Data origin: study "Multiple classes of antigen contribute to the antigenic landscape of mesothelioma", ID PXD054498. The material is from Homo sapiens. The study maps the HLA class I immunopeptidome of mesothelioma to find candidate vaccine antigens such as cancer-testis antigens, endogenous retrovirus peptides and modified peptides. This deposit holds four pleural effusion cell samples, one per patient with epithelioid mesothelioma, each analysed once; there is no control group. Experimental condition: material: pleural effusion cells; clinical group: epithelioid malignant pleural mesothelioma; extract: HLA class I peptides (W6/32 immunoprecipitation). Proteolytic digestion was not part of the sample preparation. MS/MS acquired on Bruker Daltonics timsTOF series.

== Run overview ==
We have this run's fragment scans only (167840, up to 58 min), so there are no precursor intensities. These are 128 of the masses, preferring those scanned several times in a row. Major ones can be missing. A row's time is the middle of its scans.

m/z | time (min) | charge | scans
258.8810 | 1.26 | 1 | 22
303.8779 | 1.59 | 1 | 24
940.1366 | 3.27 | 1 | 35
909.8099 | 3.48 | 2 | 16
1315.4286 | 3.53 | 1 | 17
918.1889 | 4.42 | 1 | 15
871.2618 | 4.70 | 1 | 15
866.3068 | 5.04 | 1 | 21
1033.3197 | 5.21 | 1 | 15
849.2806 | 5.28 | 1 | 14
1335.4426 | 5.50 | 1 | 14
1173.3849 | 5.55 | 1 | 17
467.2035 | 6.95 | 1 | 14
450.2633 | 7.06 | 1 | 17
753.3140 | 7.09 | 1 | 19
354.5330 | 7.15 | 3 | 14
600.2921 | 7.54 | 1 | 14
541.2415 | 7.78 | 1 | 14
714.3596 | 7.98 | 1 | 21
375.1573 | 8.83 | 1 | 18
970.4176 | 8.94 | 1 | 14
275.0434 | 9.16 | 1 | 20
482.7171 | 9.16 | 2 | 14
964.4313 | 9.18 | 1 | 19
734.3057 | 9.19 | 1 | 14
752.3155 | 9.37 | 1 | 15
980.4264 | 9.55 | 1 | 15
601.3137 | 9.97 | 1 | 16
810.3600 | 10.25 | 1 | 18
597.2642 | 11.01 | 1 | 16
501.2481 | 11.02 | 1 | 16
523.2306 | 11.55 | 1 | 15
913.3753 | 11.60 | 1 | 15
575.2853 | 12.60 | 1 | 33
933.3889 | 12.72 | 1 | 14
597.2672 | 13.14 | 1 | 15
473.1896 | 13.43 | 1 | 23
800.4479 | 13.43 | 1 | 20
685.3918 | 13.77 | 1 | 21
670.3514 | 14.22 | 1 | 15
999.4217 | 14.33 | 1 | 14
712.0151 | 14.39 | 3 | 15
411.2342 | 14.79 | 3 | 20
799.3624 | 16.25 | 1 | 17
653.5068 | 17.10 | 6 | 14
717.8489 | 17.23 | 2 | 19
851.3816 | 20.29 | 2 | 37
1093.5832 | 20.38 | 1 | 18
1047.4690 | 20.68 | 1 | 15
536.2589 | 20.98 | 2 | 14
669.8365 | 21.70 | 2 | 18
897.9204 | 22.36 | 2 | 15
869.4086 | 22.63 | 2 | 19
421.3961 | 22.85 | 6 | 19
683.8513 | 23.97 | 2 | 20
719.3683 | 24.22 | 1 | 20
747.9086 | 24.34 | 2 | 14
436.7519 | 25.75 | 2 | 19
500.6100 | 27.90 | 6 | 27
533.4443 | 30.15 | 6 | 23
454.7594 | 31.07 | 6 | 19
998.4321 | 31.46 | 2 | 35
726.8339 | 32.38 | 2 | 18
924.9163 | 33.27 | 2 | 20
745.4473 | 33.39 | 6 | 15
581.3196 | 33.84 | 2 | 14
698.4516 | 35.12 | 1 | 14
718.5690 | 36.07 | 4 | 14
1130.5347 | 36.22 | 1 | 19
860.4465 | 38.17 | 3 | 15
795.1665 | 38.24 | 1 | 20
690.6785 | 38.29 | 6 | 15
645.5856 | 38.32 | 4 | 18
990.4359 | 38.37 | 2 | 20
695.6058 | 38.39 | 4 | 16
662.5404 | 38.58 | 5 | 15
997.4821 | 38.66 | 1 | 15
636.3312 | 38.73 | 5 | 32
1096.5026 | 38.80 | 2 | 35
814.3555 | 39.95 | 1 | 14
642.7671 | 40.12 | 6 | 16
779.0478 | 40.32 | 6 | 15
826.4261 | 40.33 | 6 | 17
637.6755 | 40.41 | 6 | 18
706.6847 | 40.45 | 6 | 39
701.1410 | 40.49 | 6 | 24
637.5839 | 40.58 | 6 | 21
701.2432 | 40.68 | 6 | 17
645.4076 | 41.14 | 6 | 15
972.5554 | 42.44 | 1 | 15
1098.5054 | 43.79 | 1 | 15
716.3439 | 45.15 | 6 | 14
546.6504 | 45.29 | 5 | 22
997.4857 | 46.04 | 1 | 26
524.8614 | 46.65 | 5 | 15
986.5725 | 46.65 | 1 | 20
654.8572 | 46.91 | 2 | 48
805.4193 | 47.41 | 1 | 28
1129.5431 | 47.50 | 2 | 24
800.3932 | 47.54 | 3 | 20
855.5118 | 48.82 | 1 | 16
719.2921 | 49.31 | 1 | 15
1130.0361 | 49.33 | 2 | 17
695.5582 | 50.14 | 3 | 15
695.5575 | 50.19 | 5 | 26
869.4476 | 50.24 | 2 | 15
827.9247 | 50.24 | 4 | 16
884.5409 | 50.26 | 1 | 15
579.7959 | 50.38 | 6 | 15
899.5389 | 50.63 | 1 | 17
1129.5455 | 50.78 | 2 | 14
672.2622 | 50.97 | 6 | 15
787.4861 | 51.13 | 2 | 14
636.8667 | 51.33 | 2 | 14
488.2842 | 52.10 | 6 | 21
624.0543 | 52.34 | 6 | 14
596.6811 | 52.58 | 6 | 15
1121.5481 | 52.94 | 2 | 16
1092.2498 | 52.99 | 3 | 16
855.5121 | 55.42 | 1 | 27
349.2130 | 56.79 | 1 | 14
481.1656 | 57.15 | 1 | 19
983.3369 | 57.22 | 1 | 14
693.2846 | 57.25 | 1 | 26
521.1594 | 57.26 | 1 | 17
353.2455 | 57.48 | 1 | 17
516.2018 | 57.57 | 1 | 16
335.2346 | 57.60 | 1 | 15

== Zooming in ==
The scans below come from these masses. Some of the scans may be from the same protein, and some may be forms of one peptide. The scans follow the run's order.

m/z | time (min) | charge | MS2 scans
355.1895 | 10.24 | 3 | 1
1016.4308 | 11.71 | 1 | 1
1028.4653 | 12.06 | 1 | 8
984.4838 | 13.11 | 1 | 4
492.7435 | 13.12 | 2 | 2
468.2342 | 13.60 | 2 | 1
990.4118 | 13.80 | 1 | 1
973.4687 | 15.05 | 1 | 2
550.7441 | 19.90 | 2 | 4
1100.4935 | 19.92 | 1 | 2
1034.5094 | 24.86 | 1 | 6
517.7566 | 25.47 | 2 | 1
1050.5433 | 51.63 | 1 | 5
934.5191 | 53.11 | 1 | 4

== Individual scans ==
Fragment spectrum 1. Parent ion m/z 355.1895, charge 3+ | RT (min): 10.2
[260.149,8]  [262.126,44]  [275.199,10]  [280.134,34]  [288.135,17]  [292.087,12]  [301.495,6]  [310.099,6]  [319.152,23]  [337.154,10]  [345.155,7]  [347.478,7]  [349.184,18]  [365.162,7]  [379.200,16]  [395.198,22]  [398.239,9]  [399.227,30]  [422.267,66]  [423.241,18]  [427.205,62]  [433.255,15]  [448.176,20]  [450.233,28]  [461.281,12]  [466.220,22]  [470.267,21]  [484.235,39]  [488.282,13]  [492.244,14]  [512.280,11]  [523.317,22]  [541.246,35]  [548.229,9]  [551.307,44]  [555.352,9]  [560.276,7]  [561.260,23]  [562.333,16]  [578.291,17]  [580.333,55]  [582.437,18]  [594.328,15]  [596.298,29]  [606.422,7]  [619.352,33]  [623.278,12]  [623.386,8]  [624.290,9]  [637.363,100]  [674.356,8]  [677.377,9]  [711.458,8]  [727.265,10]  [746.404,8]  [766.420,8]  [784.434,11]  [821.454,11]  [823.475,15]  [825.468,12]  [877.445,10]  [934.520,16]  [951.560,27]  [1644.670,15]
Sequence: HAAFGGTFKK (high)
Peaks accounted for: 275.199: y2 | 422.267: y3 | 523.317: y4 | 580.333: y5 | 637.363: y6 | 784.434: y7 | 280.134: b3 | 427.205: b4 | 484.235: b5 | 541.246: b6 | 395.198: b8 2+ | 562.333: y5-H2O | 619.352: y6-H2O | 766.420: y7-H2O | 262.126: b3-H2O | 466.220: b5-H2O | 624.290: b7-H2O | 450.233: b9-H2O 2+ | 349.184: prec-H2O 3+

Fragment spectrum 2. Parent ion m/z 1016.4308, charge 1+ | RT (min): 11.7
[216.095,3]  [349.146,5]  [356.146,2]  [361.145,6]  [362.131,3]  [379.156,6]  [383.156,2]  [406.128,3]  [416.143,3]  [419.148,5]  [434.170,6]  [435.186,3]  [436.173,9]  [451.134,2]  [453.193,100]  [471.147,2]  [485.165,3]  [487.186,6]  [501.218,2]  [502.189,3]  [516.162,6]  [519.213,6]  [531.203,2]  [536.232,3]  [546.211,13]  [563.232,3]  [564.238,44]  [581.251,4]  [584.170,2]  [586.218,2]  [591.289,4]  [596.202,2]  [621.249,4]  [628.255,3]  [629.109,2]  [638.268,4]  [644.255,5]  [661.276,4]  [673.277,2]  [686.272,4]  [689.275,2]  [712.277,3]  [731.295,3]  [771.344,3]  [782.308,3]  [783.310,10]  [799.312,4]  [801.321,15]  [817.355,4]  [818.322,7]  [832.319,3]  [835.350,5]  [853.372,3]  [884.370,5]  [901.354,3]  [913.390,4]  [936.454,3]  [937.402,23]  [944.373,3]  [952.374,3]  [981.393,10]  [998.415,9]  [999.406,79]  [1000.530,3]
Sequence: NTYGQPSSY (high)
Peaks accounted for: 356.146: y3 | 453.193: y4 | 581.251: y5 | 638.268: y6 | 801.321: y7 | 216.095: b2 | 379.156: b3 | 436.173: b4 | 564.238: b5 | 661.276: b6 | 835.350: b8 | 435.186: y4-H2O | 563.232: y5-H2O | 621.249: y6-NH3 | 783.310: y7-H2O | 884.370: y8-H2O | 419.148: b4-NH3 | 546.211: b5-H2O | 644.255: b6-NH3 | 731.295: b7-NH3 | 817.355: b8-H2O | 818.322: b8-NH3 | 536.232: a5 | 998.415: prec-H2O | 999.406: prec-NH3 | 349.146: internal YGQ

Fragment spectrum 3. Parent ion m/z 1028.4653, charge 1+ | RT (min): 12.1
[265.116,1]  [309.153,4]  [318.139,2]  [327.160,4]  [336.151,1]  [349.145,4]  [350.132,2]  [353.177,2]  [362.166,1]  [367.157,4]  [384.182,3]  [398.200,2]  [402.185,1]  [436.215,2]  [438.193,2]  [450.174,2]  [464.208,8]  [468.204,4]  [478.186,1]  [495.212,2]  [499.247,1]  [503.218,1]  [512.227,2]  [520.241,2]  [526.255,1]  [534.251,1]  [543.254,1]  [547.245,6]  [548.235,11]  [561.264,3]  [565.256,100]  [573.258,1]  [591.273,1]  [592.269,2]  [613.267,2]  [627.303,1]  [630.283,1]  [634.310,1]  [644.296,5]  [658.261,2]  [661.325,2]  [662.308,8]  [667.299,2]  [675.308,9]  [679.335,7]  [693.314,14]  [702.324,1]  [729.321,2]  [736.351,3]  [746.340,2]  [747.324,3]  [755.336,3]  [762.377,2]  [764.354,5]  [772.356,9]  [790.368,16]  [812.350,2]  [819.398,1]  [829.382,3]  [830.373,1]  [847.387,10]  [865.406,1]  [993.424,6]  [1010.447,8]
Sequence: YTAQPTQGY (high)
Peaks accounted for: 367.157: y3 | 468.204: y4 | 565.256: y5 | 693.314: y6 | 764.354: y7 | 865.406: y8 | 265.116: b2 | 336.151: b3 | 464.208: b4 | 561.264: b5 | 662.308: b6 | 790.368: b7 | 847.387: b8 | 349.145: y3-H2O | 547.245: y5-H2O | 548.235: y5-NH3 | 675.308: y6-H2O | 746.340: y7-H2O | 747.324: y7-NH3 | 543.254: b5-H2O | 644.296: b6-H2O | 772.356: b7-H2O | 829.382: b8-H2O | 830.373: b8-NH3 | 436.215: a4 | 634.310: a6 | 762.377: a7 | 819.398: a8 | 1010.447: prec-H2O | 309.153: internal QPT-H2O | 327.160: internal QPT | 384.182: internal PTQG | 398.200: internal TAQP

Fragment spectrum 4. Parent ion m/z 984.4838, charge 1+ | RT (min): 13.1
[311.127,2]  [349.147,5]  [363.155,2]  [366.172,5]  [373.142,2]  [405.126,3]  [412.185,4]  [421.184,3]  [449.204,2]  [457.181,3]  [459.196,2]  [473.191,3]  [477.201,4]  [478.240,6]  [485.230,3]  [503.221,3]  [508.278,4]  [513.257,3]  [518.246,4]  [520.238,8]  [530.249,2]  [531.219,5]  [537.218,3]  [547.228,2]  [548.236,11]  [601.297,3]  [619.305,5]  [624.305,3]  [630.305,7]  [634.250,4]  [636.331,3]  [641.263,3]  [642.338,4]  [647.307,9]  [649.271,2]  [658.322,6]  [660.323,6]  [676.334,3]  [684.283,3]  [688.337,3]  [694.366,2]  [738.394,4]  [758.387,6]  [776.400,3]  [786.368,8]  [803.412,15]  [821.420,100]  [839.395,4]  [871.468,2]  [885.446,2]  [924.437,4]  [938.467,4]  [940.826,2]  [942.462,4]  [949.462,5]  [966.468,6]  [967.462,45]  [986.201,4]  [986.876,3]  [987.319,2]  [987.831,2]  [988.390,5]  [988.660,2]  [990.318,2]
Sequence: GAYGQAVRY (high)
Peaks accounted for: 508.278: y4 | 636.331: y5 | 349.147: b4 | 477.201: b5 | 548.236: b6 | 647.307: b7 | 803.412: b8 | 619.305: y5-NH3 | 676.334: y6-NH3 | 839.395: y7-NH3 | 459.196: b5-H2O | 531.219: b6-NH3 | 786.368: b8-NH3 | 449.204: a5 | 520.238: a6 | 966.468: prec-H2O | 967.462: prec-NH3

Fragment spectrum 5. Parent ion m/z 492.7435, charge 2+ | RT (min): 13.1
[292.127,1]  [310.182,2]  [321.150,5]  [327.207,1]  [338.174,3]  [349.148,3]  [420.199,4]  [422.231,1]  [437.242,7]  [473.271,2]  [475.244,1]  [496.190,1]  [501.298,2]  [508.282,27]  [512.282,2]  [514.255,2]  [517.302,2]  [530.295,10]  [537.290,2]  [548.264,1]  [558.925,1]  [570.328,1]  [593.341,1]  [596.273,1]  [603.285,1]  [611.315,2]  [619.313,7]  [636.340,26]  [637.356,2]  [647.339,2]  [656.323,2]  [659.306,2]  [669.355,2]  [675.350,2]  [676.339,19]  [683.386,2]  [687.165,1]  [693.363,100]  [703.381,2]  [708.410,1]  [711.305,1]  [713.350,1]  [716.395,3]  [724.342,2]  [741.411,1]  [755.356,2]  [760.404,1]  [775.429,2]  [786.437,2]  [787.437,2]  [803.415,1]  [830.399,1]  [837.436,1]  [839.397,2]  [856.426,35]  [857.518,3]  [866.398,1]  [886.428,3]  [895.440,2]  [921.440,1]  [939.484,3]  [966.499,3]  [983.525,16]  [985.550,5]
The same neutral mass as scan 4, in a different charge state and at about the same time. Recurring here: that scan's b4, b8, y4 and y5.
Sequence: GAYGQAVRY (high)
Peaks accounted for: 338.174: y2 | 437.242: y3 | 508.282: y4 | 636.340: y5 | 693.363: y6 | 856.426: y7 | 292.127: b3 | 349.148: b4 | 803.415: b8 | 321.150: y2-NH3 | 619.313: y5-NH3 | 676.339: y6-NH3 | 839.397: y7-NH3 | 420.199: y7-NH3 2+ | 327.207: internal AVR

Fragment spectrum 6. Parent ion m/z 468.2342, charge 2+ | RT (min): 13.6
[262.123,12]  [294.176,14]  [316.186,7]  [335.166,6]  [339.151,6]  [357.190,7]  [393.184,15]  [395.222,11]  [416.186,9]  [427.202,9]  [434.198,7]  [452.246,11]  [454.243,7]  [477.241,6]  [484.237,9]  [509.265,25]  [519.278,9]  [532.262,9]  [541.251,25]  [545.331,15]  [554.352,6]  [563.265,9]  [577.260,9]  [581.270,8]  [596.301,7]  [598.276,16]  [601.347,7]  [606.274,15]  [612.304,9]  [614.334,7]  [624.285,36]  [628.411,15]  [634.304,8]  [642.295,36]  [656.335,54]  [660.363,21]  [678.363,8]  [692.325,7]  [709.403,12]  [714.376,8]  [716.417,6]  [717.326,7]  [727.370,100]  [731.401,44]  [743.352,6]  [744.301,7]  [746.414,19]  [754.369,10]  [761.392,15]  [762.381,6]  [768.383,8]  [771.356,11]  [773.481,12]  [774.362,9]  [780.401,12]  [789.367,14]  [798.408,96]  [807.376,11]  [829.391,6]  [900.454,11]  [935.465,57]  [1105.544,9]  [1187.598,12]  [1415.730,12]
Compared with scan 1, the neutral mass is about 128.09 Da lighter. Recurring here: that scan's b4, b5 and b6. Moved by the same mass: scan 1's y3 to 294.176 (y2 here), y4 to 395.222 (y3 here), y5 to 452.246 (y4 here), y6 to 509.265 (y5 here), y7 to 656.335 (y6 here).
Sequence: HAAFGGTFK (high)
Peaks accounted for: 294.176: y2 | 395.222: y3 | 452.246: y4 | 509.265: y5 | 656.335: y6 | 727.370: y7 | 798.408: y8 | 427.202: b4 | 484.237: b5 | 541.251: b6 | 642.295: b7 | 789.367: b8 | 780.401: y8-H2O | 262.123: b3-H2O | 624.285: b7-H2O | 771.356: b8-H2O | 935.465: prec

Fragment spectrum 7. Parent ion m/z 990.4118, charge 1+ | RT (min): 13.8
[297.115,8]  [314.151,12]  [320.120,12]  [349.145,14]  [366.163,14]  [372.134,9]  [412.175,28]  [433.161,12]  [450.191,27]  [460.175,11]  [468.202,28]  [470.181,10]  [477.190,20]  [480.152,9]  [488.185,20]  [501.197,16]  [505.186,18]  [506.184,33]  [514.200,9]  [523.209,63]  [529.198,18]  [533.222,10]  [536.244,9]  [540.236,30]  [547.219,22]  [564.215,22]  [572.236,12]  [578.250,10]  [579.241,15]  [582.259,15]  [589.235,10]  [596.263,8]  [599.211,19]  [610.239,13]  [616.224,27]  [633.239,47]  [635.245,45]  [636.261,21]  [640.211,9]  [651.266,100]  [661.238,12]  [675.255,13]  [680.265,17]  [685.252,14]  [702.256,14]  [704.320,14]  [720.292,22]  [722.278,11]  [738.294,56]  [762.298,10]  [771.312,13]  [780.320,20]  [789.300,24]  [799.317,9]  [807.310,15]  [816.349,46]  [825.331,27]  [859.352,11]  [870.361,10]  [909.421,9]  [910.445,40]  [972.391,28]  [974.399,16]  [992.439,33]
Sequence: SSYGQQSSF (high)
Peaks accounted for: 468.202: y4 | 596.263: y5 | 816.349: y7 | 523.209: b5 | 651.266: b6 | 738.294: b7 | 825.331: b8 | 450.191: y4-H2O | 578.250: y5-H2O | 579.241: y5-NH3 | 636.261: y6-NH3 | 799.317: y7-NH3 | 506.184: b5-NH3 | 720.292: b7-H2O | 807.310: b8-H2O | 972.391: prec-H2O | 349.145: internal YGQ

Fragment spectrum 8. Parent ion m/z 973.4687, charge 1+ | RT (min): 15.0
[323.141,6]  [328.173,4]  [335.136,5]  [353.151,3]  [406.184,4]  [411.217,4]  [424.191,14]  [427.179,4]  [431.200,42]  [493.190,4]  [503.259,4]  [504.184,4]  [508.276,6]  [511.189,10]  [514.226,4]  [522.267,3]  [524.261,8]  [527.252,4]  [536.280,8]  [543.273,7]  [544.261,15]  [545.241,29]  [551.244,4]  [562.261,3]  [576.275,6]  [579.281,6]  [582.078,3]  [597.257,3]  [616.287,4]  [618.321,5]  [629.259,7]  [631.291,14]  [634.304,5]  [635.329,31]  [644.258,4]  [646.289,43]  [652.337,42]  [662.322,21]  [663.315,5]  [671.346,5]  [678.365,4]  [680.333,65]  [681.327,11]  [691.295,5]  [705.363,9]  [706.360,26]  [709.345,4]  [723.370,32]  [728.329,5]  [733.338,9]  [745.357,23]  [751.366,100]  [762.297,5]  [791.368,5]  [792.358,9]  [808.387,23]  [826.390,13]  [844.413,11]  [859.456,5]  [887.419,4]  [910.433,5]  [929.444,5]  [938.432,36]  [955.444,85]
Sequence: EVVTNHAGF (high)
Peaks accounted for: 431.200: y4 | 545.241: y5 | 646.289: y6 | 745.357: y7 | 543.273: b5 | 680.333: b6 | 751.366: b7 | 808.387: b8 | 629.259: y6-NH3 | 728.329: y7-NH3 | 411.217: b4-H2O | 662.322: b6-H2O | 791.368: b8-NH3 | 652.337: a6 | 723.370: a7 | 323.141: internal NHA | 353.151: internal TNH | 424.191: internal TNHA | 663.315: b6-H2O isotope | 681.327: b6 isotope

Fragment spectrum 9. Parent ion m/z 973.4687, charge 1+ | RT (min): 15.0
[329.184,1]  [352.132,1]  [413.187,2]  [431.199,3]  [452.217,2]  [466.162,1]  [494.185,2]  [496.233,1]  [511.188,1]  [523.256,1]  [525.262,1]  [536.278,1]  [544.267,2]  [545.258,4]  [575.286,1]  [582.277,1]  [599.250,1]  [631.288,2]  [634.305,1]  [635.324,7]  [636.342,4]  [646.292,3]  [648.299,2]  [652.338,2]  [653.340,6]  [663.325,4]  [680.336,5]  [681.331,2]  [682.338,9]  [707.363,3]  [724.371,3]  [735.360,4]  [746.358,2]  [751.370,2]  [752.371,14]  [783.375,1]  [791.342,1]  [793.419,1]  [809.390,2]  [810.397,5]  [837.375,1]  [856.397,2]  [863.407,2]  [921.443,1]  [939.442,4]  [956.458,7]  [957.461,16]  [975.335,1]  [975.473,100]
Same precursor as scan 8 and at about the same time. Recurring here: scan 8's b6, b7, y4 and y6.
Sequence: EVVTNHAGF (fairly high)
Peaks accounted for: 431.199: y4 | 646.292: y6 | 680.336: b6 | 751.370: b7 | 413.187: y4-H2O | 525.262: b5-H2O | 652.338: a6 | 956.458: prec-NH3 | 681.331: b6 isotope

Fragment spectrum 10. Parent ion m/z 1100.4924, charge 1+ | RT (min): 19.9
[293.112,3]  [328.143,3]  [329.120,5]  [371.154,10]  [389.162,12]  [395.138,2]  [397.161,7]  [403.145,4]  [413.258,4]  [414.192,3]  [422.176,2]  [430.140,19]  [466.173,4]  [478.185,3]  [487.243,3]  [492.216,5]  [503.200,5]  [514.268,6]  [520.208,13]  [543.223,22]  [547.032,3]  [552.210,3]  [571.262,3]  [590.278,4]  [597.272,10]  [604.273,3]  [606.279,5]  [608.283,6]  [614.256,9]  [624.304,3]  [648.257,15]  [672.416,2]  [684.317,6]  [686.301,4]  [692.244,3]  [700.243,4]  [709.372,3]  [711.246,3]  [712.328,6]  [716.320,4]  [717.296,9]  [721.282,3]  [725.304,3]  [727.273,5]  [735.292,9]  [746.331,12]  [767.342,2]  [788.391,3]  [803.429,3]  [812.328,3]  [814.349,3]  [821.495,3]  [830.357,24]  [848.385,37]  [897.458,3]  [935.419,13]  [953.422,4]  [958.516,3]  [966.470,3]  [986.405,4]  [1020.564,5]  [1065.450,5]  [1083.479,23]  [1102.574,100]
Sequence: NHHMQSISF (high)
Peaks accounted for: 712.328: y6 | 986.405: y8 | 389.162: b3 | 520.208: b4 | 648.257: b5 | 735.292: b6 | 848.385: b7 | 935.419: b8 | 503.200: b4-NH3 | 717.296: b6-H2O | 830.357: b7-H2O | 492.216: a4 | 1083.479: prec-NH3 | 397.161: internal HMQ

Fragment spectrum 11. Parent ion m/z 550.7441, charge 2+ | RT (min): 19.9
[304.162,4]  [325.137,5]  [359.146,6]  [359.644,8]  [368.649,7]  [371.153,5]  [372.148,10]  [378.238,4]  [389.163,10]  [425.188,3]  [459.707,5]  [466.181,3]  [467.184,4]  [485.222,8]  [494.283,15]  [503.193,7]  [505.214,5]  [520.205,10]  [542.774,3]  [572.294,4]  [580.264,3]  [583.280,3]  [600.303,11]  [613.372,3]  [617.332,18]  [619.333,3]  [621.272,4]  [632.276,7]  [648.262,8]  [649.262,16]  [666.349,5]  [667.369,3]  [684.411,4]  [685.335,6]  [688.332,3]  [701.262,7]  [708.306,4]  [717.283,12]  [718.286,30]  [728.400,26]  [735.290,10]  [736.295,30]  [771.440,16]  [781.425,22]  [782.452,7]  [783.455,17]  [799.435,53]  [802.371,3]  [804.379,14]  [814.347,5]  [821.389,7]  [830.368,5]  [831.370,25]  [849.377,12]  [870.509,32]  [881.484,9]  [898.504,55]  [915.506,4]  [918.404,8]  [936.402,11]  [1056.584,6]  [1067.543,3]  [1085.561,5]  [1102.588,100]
Same neutral mass as scan 10, at another charge and at about the same time. Shared peaks include that scan's b3, b4, b5 and b6.
Sequence: NHHMQSISF (high)
Peaks accounted for: 849.377: y7 | 425.188: y7 2+ | 389.163: b3 | 520.205: b4 | 648.262: b5 | 735.290: b6 | 485.222: y8-NH3 2+ | 371.153: b3-H2O | 372.148: b3-NH3 | 717.283: b6-H2O | 718.286: b6-NH3 | 359.146: b6-H2O 2+ | 359.644: b6-NH3 2+ | 830.368: b7-H2O | 831.370: b7-NH3 | 918.404: b8-NH3 | 459.707: b8-NH3 2+

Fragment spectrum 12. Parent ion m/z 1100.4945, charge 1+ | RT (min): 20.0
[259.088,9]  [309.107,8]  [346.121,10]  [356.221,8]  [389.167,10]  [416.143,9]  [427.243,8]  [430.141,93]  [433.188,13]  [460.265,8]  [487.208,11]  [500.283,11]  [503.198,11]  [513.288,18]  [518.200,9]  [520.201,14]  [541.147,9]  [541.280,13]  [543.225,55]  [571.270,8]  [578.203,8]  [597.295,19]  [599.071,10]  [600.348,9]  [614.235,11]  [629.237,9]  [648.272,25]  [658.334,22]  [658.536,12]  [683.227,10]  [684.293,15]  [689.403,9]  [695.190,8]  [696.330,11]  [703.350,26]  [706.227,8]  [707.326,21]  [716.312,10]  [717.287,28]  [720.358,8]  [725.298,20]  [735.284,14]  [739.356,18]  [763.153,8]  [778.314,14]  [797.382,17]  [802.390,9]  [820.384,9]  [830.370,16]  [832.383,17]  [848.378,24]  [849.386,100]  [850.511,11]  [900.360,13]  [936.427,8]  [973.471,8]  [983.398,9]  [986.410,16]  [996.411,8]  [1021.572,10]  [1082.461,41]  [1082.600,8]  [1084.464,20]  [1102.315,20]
Same precursor as scan 10 and at about the same time. Recurring here: scan 10's b3, b4, b5, b6, b7 and y8.
Sequence: NHHMQSISF (high)
Peaks accounted for: 849.386: y7 | 986.410: y8 | 389.167: b3 | 520.201: b4 | 648.272: b5 | 735.284: b6 | 848.378: b7 | 832.383: y7-NH3 | 717.287: b6-H2O | 830.370: b7-H2O | 820.384: a7 | 1082.461: prec-H2O

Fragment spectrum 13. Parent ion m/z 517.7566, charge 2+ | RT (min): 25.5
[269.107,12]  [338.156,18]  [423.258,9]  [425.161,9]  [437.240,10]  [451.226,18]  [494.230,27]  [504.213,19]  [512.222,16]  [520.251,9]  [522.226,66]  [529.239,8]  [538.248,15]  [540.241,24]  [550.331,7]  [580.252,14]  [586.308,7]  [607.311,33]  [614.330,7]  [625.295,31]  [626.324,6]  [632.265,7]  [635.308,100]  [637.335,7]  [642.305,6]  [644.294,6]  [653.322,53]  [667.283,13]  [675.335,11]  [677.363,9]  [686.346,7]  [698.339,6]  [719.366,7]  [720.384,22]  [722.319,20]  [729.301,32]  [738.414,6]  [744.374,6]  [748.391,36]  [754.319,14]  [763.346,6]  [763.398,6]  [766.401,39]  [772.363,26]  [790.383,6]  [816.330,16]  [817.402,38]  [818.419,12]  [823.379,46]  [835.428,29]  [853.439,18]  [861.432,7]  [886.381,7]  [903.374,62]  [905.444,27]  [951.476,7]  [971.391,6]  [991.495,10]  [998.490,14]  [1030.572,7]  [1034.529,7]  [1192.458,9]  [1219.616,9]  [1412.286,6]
Sequence: ESVSHLISY (high)
Peaks accounted for: 269.107: y2 | 719.366: y6 | 818.419: y7 | 905.444: y8 | 540.241: b5 | 653.322: b6 | 766.401: b7 | 853.439: b8 | 614.330: y5-H2O | 522.226: b5-H2O | 635.308: b6-H2O | 748.391: b7-H2O | 835.428: b8-H2O | 738.414: a7 | 437.240: internal VSHL

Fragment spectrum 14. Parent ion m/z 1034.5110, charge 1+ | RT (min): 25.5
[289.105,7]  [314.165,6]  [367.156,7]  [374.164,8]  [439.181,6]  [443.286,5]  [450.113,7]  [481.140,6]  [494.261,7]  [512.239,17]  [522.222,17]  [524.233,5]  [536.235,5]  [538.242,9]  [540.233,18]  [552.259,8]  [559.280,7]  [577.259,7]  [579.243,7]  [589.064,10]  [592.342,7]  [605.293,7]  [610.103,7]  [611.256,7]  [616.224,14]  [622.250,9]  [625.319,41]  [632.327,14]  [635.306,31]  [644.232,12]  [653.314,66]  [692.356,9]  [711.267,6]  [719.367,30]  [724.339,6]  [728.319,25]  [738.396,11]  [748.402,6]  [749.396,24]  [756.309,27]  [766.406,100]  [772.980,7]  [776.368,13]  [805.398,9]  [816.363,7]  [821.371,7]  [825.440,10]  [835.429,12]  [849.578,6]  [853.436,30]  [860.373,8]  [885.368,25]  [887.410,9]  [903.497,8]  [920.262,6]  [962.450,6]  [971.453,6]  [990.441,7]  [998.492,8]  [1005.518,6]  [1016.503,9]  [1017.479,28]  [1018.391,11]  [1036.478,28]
Same neutral mass as scan 13, in a different charge state and at about the same time. Recurring here: that scan's b5, b6, b7, b8 and y6.
Sequence: ESVSHLISY (high)
Peaks accounted for: 632.327: y5 | 719.367: y6 | 540.233: b5 | 653.314: b6 | 766.406: b7 | 853.436: b8 | 522.222: b5-H2O | 635.306: b6-H2O | 748.402: b7-H2O | 835.429: b8-H2O | 512.239: a5 | 625.319: a6 | 738.396: a7 | 825.440: a8 | 1016.503: prec-H2O | 1017.479: prec-NH3

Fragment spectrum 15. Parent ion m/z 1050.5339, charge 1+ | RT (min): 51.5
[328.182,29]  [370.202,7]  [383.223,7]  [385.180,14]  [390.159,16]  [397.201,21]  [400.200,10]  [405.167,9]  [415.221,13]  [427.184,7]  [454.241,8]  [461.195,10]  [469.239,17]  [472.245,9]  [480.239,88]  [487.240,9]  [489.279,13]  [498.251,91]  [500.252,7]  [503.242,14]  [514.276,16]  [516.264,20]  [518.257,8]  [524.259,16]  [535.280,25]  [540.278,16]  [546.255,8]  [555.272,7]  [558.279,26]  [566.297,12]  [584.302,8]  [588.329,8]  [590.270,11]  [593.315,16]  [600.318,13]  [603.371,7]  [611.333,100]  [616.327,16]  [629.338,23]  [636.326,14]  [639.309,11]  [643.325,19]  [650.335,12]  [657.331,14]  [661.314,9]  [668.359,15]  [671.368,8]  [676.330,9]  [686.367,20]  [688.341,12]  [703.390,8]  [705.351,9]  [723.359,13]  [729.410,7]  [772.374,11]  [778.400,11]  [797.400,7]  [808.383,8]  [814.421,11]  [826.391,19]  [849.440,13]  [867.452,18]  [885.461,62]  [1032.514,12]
Sequence: DVISTIGQAF (high)
Peaks accounted for: 535.280: y5 | 636.326: y6 | 723.359: y7 | 328.182: b3 | 415.221: b4 | 516.264: b5 | 629.338: b6 | 686.367: b7 | 814.421: b8 | 885.461: b9 | 518.257: y5-NH3 | 705.351: y7-H2O | 498.251: b5-H2O | 611.333: b6-H2O | 668.359: b7-H2O | 797.400: b8-NH3 | 867.452: b9-H2O | 1032.514: prec-H2O | 370.202: internal IGQA

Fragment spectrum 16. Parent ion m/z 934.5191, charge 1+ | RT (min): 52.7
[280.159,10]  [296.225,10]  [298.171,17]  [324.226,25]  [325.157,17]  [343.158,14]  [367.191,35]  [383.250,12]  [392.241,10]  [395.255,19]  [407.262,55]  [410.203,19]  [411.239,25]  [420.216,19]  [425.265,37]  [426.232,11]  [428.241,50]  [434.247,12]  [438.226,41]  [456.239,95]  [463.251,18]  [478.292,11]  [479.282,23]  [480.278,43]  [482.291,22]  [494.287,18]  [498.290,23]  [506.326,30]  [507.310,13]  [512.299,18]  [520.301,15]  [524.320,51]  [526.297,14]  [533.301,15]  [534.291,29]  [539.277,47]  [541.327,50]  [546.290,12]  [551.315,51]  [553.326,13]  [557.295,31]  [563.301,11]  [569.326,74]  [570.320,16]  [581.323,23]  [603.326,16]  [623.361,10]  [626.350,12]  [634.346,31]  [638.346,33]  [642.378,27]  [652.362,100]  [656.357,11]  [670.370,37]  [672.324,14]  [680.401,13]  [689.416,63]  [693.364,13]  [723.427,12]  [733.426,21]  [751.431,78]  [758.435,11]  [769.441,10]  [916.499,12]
Sequence: ASSPLITVF (high)
Peaks accounted for: 479.282: y4 | 689.416: y6 | 343.158: b4 | 456.239: b5 | 569.326: b6 | 670.370: b7 | 769.441: b8 | 758.435: y7-H2O | 438.226: b5-H2O | 551.315: b6-H2O | 652.362: b7-H2O | 751.431: b8-H2O | 428.241: a5 | 541.327: a6 | 642.378: a7 | 916.499: prec-H2O | 280.159: internal SPL-H2O | 298.171: internal SPL | 324.226: internal PLI | 425.265: internal PLIT | 570.320: b6 isotope

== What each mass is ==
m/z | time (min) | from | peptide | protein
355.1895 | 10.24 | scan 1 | HAAFGGTFKK | PLTP
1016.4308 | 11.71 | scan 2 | NTYGQPSSY | EWSR1
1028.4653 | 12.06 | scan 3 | YTAQPTQGY | EWSR1
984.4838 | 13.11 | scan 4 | GAYGQAVRY | VPS51
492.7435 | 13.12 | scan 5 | GAYGQAVRY | VPS51
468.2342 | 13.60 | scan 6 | HAAFGGTFK | PLTP
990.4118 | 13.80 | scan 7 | SSYGQQSSF | EWSR1
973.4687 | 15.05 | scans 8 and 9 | EVVTNHAGF | PLTP
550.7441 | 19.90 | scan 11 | NHHMQSISF | SHC1 (or a close relative)
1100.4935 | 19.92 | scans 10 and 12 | NHHMQSISF | SHC1 (or a close relative)
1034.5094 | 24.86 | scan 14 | ESVSHLISY | SHC1
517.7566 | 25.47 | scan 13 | ESVSHLISY | SHC1
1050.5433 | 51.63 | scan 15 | DVISTIGQAF | SHC1 (or a close relative)
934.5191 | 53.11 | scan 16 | ASSPLITVF | NOMO1 (or a close relative)

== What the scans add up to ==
- Scans 1, 6, 8 and 9: 3 peptides of Phospholipid transfer protein (PLTP, P55058). These scans cover residues 154-163 and 447-455 of its 493 residues.
- Scans 2, 3 and 7: 3 peptides of RNA-binding protein EWS (EWSR1, Q01844). These scans cover residues 21-29, 212-220 and 259-267 of its 656 residues.
- Scans 10, 11, 12, 13, 14 and 15: 3 peptides of SHC-transforming protein 1 (SHC1, P29353). These scans cover residues 254-262, 299-308 and 550-558 of its 583 residues. 2 of the peptides could also come from a close relative.